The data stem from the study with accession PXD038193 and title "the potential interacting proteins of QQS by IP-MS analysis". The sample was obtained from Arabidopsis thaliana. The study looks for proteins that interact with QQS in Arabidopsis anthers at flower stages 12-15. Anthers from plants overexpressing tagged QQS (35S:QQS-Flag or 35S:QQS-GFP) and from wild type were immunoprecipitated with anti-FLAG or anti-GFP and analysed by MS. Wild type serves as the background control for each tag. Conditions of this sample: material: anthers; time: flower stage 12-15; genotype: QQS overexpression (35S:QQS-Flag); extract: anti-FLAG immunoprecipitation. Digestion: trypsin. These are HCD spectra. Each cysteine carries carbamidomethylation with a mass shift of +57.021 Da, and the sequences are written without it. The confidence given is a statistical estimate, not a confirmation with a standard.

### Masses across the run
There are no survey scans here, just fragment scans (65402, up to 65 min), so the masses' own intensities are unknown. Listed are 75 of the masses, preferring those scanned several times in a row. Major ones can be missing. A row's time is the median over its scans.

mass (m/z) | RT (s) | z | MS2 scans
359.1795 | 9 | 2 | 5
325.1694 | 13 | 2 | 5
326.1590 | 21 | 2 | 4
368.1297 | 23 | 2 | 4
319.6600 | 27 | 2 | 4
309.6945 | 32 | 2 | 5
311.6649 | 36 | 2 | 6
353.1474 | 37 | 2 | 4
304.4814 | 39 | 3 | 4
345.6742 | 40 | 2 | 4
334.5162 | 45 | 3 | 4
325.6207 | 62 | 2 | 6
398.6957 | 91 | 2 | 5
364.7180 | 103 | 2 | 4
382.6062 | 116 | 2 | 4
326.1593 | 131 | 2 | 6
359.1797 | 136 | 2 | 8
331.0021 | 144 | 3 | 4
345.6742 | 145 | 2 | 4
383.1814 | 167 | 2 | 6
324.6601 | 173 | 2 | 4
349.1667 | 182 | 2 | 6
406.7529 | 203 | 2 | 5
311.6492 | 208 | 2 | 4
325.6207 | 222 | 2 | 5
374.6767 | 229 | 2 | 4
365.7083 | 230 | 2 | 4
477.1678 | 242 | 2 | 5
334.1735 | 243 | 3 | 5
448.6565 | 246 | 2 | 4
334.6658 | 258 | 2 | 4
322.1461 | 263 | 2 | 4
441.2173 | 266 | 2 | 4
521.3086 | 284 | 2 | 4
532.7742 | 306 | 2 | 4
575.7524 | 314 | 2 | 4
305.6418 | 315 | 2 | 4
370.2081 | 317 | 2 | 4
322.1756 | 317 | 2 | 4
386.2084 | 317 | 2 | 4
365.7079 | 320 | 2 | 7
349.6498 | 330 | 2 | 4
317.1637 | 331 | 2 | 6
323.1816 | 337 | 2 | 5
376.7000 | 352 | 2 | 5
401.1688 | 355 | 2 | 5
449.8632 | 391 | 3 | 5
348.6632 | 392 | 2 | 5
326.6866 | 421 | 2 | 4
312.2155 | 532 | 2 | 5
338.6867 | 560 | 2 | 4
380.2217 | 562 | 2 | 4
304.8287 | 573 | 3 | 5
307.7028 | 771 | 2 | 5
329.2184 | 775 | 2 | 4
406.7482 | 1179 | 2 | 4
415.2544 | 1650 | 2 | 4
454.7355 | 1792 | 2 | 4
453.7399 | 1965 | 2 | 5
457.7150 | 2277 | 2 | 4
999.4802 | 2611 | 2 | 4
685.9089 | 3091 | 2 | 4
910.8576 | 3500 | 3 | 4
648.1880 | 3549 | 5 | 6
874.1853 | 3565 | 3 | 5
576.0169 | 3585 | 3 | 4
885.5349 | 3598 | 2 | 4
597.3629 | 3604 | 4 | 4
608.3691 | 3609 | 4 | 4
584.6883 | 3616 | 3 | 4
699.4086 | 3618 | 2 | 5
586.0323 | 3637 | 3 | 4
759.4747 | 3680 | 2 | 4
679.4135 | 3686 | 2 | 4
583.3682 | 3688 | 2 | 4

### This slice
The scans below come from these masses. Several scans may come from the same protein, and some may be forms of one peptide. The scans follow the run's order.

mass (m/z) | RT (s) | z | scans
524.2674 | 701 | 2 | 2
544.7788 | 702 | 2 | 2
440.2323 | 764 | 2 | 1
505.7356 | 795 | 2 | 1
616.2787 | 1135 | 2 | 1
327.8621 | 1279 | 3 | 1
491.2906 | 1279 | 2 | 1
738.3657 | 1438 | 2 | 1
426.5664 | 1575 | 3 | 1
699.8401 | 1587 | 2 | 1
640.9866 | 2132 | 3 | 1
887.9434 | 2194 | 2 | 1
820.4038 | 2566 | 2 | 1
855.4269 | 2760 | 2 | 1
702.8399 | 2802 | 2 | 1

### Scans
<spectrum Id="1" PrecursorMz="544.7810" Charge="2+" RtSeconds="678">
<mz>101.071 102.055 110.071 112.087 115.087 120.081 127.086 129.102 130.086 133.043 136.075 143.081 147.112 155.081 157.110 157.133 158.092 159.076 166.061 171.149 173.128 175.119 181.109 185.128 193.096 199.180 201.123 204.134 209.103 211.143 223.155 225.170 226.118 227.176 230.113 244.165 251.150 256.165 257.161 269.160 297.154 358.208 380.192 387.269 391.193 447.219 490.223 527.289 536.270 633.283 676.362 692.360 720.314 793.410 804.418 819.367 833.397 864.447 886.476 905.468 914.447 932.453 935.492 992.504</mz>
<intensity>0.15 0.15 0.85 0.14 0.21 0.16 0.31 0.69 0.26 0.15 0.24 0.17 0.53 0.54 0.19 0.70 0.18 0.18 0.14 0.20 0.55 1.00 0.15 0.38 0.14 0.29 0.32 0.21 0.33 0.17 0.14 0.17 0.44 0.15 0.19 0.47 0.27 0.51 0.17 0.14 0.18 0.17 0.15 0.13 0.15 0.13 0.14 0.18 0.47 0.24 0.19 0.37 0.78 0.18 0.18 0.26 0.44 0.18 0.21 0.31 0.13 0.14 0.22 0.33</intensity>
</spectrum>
Fragment annotation:
175.12,y1
391.19,y3
819.37,y7
932.45,y8
914.45,b8
157.11,y1-H2O
158.09,y1-NH3
536.27,precursor-NH3²⁺
102.06,imm(E)
112.09,imm(R-NH3)
Proposed peptide: RLPAMESER (prob. 90%)
Source protein: COP9 signalosome complex subunit 6a (CSN6A, Q8W206)

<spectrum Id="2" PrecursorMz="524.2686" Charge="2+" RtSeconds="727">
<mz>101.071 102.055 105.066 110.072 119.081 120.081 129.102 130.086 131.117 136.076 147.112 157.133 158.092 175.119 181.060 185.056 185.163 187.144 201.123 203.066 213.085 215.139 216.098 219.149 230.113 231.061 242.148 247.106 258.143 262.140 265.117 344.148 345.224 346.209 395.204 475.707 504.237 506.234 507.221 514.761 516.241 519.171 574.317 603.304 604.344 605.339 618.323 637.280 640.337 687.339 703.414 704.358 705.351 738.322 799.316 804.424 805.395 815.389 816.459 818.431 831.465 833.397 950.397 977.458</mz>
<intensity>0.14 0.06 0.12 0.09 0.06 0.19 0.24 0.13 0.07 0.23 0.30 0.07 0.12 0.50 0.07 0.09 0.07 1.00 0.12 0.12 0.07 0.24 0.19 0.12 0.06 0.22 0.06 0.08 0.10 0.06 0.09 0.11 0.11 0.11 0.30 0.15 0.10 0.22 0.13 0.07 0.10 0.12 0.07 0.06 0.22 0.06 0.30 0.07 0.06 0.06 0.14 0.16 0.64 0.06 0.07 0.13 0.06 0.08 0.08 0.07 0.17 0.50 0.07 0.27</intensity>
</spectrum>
Fragment annotation:
175.12,y1
504.24,y4
603.30,y5
704.36,y6
833.40,y7
215.14,b2
158.09,y1-NH3
687.34,y6-NH3
815.39,y7-H2O
187.14,a2
102.06,imm(E)
Proposed peptide: TIETVEAER (prob. 99%)
Source protein: COP9 signalosome complex subunit 6a (CSN6A, Q8W206) (or a close relative)

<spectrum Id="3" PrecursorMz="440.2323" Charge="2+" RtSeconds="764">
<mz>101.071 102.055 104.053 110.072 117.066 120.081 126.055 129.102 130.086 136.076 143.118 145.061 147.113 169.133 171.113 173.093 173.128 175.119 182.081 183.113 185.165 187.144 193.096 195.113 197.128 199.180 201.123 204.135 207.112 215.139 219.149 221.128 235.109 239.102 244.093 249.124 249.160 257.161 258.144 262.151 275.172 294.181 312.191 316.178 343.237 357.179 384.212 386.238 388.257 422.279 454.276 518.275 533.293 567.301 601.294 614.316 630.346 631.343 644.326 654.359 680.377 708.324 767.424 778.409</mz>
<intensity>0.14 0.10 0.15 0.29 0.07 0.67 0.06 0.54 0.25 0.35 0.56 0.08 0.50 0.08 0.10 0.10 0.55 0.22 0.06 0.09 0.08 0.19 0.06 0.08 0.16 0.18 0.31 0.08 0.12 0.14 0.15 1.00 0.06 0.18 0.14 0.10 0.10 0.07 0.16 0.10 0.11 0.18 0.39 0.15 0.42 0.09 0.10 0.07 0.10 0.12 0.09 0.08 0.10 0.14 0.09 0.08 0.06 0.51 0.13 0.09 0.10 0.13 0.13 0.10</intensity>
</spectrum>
Fragment annotation:
147.11,y1
275.17,y2
388.26,y3
631.34,y5
316.18,y5²⁺
778.41,y6
249.12,b2
129.10,y1-H2O
130.09,y1-NH3
257.16,y2-H2O
258.14,y2-NH3
614.32,y5-NH3
221.13,a2
357.18,internal NEL
101.07,imm(Q)
102.06,imm(E)
120.08,imm(F)
Proposed peptide: TFNELQK (prob. 98%)
Source protein: CBS domain-containing protein CBSX2, chloroplastic (CBSX2, Q9C5D0)

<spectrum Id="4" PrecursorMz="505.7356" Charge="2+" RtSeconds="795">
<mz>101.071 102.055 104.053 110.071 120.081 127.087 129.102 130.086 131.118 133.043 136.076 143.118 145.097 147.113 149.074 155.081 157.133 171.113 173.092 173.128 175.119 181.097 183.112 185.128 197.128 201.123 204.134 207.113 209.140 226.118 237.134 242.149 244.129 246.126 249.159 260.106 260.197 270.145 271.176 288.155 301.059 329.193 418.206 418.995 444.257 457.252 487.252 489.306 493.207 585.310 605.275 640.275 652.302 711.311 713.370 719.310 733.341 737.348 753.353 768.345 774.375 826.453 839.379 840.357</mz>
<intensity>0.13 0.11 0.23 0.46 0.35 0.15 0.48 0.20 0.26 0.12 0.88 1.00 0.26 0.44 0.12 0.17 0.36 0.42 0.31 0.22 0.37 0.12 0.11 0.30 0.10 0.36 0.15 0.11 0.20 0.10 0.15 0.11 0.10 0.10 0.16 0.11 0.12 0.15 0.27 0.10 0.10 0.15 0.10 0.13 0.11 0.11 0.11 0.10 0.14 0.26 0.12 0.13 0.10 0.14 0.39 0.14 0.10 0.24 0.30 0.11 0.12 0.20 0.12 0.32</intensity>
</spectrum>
Fragment annotation:
147.11,y1
204.13,y2
493.21,y4
640.28,y5
711.31,y6
840.36,y7
171.11,b2
129.10,y1-H2O
130.09,y1-NH3
143.12,a2
102.06,imm(E)
120.08,imm(F)
133.04,imm(C(cam))
Proposed peptide: AVEAFCEGK (prob. 99%)
Source protein: Cytosolic sulfotransferase 12 (SOT12, P52839)

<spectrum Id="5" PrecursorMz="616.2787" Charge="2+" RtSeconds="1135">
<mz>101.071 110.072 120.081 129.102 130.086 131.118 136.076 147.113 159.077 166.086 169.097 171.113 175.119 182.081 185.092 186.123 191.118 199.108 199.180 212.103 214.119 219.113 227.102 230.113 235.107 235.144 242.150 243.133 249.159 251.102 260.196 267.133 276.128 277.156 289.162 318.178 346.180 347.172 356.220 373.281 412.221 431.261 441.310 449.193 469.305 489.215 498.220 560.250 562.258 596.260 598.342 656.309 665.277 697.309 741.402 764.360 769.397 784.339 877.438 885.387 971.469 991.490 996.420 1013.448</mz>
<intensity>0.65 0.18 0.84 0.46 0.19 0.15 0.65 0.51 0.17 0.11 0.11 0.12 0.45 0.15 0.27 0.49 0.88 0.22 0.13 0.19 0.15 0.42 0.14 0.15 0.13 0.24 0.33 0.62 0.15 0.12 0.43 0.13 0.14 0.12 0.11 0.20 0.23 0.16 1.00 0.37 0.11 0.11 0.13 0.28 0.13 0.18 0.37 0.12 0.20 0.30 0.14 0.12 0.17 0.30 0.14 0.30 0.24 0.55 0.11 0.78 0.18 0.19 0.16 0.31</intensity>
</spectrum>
Fragment annotation:
175.12,y1
289.16,y2
449.19,y3
596.26,y4
697.31,y5
784.34,y6
885.39,y7
1013.45,y8
219.11,b2
347.17,b3
996.42,y8-NH3
498.22,y8-H2O²⁺
191.12,a2
101.07,imm(Q)
120.08,imm(F)
Proposed peptide: AFQTSTFCNR (prob. 99%)
Source protein: NADH-ubiquinone oxidoreductase chain 5 (ND5, P29388)

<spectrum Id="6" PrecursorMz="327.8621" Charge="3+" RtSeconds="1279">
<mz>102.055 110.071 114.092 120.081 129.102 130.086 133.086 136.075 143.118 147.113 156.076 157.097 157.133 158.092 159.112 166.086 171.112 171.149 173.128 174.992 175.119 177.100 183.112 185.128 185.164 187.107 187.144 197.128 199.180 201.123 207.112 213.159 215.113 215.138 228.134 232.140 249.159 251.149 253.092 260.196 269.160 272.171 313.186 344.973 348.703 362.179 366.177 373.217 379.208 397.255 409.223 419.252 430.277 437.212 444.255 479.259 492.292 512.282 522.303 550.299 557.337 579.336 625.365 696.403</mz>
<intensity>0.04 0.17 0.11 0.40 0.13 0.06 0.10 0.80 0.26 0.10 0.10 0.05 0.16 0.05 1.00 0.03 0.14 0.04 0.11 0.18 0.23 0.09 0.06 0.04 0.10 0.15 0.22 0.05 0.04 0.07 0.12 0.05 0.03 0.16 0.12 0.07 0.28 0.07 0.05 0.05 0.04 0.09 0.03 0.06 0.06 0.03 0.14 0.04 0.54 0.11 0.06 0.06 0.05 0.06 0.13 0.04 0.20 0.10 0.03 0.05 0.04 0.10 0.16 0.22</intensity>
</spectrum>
Fragment annotation:
147.11,y1
260.20,y2
397.26,y3
512.28,y4
625.37,y5
313.19,y5²⁺
696.40,y6
348.70,y6²⁺
187.11,b2
129.10,y1-H2O
130.09,y1-NH3
159.11,a2
366.18,internal LDH
437.21,internal ALDH
479.26,internal LDHL
110.07,imm(H)
Proposed peptide: SVVALDHLK (prob. 99%)
Source protein: Putative transcription elongation factor SPT5 homolog 1 (At4g08350, Q9STN3)

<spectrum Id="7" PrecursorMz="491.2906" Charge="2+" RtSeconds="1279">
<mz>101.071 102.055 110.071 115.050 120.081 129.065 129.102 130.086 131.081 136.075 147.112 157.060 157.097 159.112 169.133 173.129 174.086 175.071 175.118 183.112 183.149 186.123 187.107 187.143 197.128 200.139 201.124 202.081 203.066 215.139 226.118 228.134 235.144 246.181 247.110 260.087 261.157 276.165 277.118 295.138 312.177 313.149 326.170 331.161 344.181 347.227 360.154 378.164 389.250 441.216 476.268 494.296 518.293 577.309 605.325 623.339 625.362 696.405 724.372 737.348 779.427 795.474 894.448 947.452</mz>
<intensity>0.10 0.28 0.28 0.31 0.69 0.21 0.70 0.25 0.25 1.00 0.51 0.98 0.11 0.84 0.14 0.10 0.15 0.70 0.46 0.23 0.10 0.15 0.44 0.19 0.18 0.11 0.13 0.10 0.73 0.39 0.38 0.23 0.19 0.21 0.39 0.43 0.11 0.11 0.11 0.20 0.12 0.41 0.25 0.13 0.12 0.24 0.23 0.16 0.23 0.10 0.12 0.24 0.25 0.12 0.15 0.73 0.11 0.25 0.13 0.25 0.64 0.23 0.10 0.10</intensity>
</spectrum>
The same neutral mass as scan 6, at another charge and at about the same time. Shared peaks include that scan's b2, y1, y5 and y6.
Fragment annotation:
147.11,y1
625.36,y5
696.41,y6
795.47,y7
187.11,b2
129.10,y1-H2O
130.09,y1-NH3
159.11,a2
110.07,imm(H)
Proposed peptide: SVVALDHLK (prob. 98%)
Source protein: Putative transcription elongation factor SPT5 homolog 1 (At4g08350, Q9STN3)

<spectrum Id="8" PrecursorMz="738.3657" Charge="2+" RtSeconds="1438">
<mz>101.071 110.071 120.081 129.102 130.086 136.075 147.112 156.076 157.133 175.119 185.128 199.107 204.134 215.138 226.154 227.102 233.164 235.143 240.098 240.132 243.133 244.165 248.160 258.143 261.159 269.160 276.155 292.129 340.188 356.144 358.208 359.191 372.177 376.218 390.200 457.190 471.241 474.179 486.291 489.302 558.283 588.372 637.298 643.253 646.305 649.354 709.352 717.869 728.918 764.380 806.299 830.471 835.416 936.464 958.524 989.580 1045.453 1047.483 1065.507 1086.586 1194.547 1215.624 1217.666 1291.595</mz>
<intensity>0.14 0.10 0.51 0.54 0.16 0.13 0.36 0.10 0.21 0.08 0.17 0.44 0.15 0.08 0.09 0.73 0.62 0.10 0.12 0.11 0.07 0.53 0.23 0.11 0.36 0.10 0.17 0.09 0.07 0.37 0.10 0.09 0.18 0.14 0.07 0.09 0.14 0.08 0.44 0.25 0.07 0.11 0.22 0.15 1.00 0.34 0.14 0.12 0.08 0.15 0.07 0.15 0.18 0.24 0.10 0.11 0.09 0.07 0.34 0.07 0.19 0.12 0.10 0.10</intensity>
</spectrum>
Fragment annotation:
147.11,y1
276.16,y2
486.29,y4
649.35,y5
764.38,y6
835.42,y7
936.46,y8
1065.51,y9
1194.55,y10
1291.60,y11
646.31,y11²⁺
185.13,b2
129.10,y1-H2O
130.09,y1-NH3
258.14,y2-H2O
637.30,y11-H2O²⁺
157.13,a2
340.19,internal PIE
356.14,internal PEE
457.19,internal PEET
643.25,internal PEETAD
136.08,imm(Y)
Proposed peptide: LAPEETADYPIEK (prob. 99%)
Source protein: Cytosolic sulfotransferase 12 (SOT12, P52839)
Likely co-fragmented peptide: FLEQQNQVLQTK, charge 2, m/z 738.40; its peaks: y2 248.16, b2 261.16, y3 376.22, b3 390.20, y4 489.30, y5 588.37, y7 830.47, y8 958.52, y9 1086.59, y10 1215.62

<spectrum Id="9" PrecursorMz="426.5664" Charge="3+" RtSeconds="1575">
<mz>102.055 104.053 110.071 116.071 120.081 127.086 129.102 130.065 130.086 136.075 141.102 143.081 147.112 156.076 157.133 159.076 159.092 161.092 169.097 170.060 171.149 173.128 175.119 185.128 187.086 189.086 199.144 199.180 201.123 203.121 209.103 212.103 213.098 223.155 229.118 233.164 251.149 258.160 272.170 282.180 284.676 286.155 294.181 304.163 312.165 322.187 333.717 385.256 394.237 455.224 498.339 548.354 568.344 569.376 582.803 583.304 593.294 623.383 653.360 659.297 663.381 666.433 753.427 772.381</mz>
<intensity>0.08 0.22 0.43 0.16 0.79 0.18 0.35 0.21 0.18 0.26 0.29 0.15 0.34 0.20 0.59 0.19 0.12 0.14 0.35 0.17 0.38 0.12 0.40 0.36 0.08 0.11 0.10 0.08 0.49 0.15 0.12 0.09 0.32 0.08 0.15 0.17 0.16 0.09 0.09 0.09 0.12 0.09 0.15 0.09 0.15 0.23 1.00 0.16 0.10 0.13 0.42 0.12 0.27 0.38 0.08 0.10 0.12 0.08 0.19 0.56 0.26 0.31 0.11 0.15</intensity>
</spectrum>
Fragment annotation:
175.12,y1
304.16,y2
659.30,y5
772.38,y6
455.22,y7²⁺
582.80,y10²⁺
185.13,b2
157.13,a2
102.06,imm(E)
110.07,imm(H)
583.30,y10²⁺ 13C
Proposed peptide: LALAHLPEEER (prob. 99%)
Source protein: Xanthoxin dehydrogenase (ABA2, Q9C826)

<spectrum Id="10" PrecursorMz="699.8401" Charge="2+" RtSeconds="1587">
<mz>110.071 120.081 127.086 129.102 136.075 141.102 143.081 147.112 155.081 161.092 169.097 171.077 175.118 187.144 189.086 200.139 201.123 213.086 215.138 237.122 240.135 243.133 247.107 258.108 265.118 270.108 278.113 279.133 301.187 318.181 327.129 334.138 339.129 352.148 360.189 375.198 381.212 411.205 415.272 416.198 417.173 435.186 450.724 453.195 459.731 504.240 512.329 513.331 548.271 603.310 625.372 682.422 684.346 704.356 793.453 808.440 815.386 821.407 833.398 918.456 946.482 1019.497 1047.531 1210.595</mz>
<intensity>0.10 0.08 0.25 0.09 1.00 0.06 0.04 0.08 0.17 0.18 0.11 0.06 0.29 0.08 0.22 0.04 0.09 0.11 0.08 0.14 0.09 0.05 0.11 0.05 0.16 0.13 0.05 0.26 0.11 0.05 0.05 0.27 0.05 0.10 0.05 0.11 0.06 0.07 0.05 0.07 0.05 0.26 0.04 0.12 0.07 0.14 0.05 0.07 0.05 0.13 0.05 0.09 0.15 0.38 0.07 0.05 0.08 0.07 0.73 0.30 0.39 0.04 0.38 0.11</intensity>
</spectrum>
Compared with scan 2, the neutral mass is about 351.14 Da heavier. Recurring here: scan 2's y1, y4, y5, y6 and y7.
Fragment annotation:
175.12,y1
375.20,y3
504.24,y4
603.31,y5
704.36,y6
833.40,y7
946.48,y8
1047.53,y9
1210.60,y10
189.09,b2
352.15,b3
453.20,b4
815.39,y7-H2O
171.08,b2-H2O
334.14,b3-H2O
435.19,b4-H2O
548.27,b5-H2O
161.09,a2
187.14,internal TI-CO
201.12,internal TV
215.14,internal TI
237.12,internal YT-CO
243.13,internal IE
247.11,internal YT-H2O
265.12,internal YT
136.08,imm(Y)
Proposed peptide: TSYTIETVEAER (prob. 99%)
Source protein: COP9 signalosome complex subunit 6a (CSN6A, Q8W206) (or a close relative)

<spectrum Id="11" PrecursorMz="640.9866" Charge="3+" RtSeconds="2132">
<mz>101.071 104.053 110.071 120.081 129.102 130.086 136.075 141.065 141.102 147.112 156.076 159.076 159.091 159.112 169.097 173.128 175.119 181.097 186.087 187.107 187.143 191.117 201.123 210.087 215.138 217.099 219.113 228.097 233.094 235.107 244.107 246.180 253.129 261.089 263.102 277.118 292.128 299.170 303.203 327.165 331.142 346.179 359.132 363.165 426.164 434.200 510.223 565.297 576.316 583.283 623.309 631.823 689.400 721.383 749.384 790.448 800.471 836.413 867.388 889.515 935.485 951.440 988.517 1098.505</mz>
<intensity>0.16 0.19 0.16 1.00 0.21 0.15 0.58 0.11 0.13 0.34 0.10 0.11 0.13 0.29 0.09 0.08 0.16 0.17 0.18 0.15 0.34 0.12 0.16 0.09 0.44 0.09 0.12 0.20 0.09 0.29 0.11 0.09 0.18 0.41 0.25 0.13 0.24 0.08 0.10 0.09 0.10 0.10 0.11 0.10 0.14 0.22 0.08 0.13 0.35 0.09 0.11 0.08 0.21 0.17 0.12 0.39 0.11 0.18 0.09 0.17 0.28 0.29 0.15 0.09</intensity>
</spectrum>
Fragment annotation:
147.11,y1
246.18,y2
576.32,y5
689.40,y6
790.45,y7
889.52,y8
169.10,b2
583.28,b7
129.10,y1-H2O
130.09,y1-NH3
867.39,b10-H2O
141.10,a2
101.07,imm(Q)
104.05,imm(M)
Proposed peptide: APGSAAQTNSM[+15.9949]VTLGCLVK (prob. 90%)

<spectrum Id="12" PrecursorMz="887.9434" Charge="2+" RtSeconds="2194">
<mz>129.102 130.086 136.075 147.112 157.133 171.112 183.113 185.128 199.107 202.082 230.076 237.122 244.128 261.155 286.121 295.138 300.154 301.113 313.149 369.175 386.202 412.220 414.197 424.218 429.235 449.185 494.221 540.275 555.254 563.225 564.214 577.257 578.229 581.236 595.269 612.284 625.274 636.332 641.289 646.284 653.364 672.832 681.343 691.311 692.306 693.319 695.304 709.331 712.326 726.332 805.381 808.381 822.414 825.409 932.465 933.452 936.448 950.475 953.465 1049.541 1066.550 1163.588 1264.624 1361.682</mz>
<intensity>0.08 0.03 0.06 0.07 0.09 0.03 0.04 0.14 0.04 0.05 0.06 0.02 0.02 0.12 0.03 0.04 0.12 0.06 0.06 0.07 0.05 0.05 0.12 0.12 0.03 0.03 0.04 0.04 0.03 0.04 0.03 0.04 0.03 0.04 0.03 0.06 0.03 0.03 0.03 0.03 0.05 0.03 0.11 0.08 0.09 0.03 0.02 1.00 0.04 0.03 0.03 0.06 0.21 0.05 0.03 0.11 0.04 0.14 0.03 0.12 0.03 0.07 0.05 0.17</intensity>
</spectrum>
Fragment annotation: no assignments
Proposed peptide: unidentified

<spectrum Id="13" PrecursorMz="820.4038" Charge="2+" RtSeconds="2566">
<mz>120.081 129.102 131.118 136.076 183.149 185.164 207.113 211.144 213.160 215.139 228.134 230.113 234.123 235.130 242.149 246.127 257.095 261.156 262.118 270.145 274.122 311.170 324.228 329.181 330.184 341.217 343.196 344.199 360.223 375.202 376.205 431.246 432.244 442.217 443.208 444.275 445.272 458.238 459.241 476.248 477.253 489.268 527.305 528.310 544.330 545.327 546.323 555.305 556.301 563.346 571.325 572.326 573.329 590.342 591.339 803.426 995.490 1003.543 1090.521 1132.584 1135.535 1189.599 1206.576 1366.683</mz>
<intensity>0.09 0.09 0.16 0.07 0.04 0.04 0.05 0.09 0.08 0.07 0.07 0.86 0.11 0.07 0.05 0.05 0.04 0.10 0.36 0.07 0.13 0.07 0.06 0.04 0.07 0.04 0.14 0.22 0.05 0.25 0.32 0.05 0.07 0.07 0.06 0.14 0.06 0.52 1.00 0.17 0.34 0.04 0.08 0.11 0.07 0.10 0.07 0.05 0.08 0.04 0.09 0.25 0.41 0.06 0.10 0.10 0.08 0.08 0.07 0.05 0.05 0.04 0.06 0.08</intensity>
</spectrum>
Fragment annotation:
261.16,y2
360.22,y3
489.27,y4
803.43,y7
1003.54,y9
1132.58,y10
1366.68,y12
274.12,b2
129.10,y1-H2O
343.20,y3-NH3
246.13,a2
120.08,imm(F)
Proposed peptide: LCSFESLSNLEVNK (prob. 90%)
Source protein: Cytosolic sulfotransferase 12 (SOT12, P52839)

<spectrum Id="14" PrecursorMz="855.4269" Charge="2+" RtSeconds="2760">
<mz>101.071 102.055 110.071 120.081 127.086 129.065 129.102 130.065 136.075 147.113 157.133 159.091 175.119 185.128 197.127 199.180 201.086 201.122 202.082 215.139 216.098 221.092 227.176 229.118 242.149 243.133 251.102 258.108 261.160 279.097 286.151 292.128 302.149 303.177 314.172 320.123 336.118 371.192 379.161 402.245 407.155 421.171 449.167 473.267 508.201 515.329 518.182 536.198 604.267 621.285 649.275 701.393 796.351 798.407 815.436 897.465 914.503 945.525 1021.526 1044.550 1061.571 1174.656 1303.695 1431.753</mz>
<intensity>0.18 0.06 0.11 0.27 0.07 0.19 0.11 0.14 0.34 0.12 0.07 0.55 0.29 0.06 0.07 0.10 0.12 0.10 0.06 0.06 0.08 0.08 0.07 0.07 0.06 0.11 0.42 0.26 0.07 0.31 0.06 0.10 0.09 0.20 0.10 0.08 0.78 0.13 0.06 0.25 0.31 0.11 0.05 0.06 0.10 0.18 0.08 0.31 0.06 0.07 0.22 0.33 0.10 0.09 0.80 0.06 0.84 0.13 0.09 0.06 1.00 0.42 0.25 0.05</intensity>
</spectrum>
Fragment annotation:
175.12,y1
303.18,y2
402.25,y3
515.33,y4
701.39,y6
815.44,y7
914.50,y8
1061.57,y9
1174.66,y10
1303.70,y11
1431.75,y13
279.10,b2
336.12,b3
407.16,b4
536.20,b5
649.28,b6
796.35,b7
286.15,y2-NH3
798.41,y7-NH3
1044.55,y9-NH3
251.10,a2
379.16,a4
508.20,a5
621.29,a6
129.07,internal GA
201.09,internal AE
215.14,internal EL-CO
221.09,internal YG
243.13,internal EL
258.11,internal GAE
261.16,internal LF
292.13,internal YGA
314.17,internal AEL
371.19,internal GAEL
421.17,internal YGAE
101.07,imm(Q)
102.06,imm(E)
120.08,imm(F)
136.08,imm(Y)
Proposed peptide: DYGAELFVNGEIVQR (prob. 99%)
Source protein: Multiple organellar RNA editing factor 2, chloroplastic (MORF2, O22793) (or a close relative)

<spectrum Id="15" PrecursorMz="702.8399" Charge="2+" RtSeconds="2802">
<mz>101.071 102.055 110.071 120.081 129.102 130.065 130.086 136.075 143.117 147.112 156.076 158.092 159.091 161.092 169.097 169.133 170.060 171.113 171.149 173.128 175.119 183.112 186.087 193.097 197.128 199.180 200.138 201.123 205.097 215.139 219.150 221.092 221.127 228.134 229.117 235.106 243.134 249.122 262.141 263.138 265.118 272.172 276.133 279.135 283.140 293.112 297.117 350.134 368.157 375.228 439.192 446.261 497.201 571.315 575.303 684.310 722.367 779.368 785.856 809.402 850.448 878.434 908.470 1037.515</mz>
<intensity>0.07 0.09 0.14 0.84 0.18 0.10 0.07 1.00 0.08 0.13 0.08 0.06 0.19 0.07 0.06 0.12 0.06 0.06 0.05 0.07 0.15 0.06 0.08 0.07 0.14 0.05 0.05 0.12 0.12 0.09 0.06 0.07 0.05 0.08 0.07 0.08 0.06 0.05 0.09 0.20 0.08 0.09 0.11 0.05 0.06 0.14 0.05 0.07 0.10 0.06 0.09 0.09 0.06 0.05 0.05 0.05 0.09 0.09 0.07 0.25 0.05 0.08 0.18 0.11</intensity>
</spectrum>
Fragment annotation:
147.11,y1
262.14,y2
375.23,y3
446.26,y4
575.30,y5
722.37,y6
809.40,y7
908.47,y8
1037.52,y9
205.10,b2
368.16,b3
497.20,b4
129.10,y1-H2O
130.09,y1-NH3
193.10,internal GY-CO
201.12,internal EV-CO
221.09,internal GY
229.12,internal EV
235.11,internal SF
265.12,internal YE-CO
293.11,internal YE
350.13,internal GYE
102.06,imm(E)
120.08,imm(F)
136.08,imm(Y)
Proposed peptide: FGYEVSFEALDK (prob. 99%)
Source protein: NADH-ubiquinone oxidoreductase chain 5 (ND5, P29388)

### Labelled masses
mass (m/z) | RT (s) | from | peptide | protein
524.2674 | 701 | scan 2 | TIETVEAER | CSN6A (or a close relative)
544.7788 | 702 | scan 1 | RLPAMESER | CSN6A
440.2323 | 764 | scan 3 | TFNELQK | CBSX2
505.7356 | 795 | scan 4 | AVEAFCEGK | SOT12
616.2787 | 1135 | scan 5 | AFQTSTFCNR | ND5
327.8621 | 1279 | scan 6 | SVVALDHLK | At4g08350
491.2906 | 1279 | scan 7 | SVVALDHLK | At4g08350
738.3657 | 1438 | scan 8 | LAPEETADYPIEK | SOT12
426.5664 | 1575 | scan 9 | LALAHLPEEER | ABA2
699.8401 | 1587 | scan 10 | TSYTIETVEAER | CSN6A (or a close relative)
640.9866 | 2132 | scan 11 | APGSAAQTNSM[+15.9949]VTLGCLVK | -
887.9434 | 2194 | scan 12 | unknown | -
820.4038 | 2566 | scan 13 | LCSFESLSNLEVNK | SOT12
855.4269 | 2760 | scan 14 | DYGAELFVNGEIVQR | MORF2 (or a close relative)
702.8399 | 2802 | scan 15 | FGYEVSFEALDK | ND5

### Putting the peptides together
- Scans 1, 2 and 10: 3 peptides of COP9 signalosome complex subunit 6a (CSN6A, Q8W206). These scans cover residues 176-187 and 257-265 of its 317 residues. 2 of the peptides could also come from a close relative.
- Scans 4, 8 and 13: 3 peptides of Cytosolic sulfotransferase 12 (SOT12, P52839). These scans cover residues 178-199 and 262-275 of its 326 residues.
- Scans 5 and 15: 2 peptides of NADH-ubiquinone oxidoreductase chain 5 (ND5, P29388). These scans cover residues 545-554 and 580-591 of its 669 residues.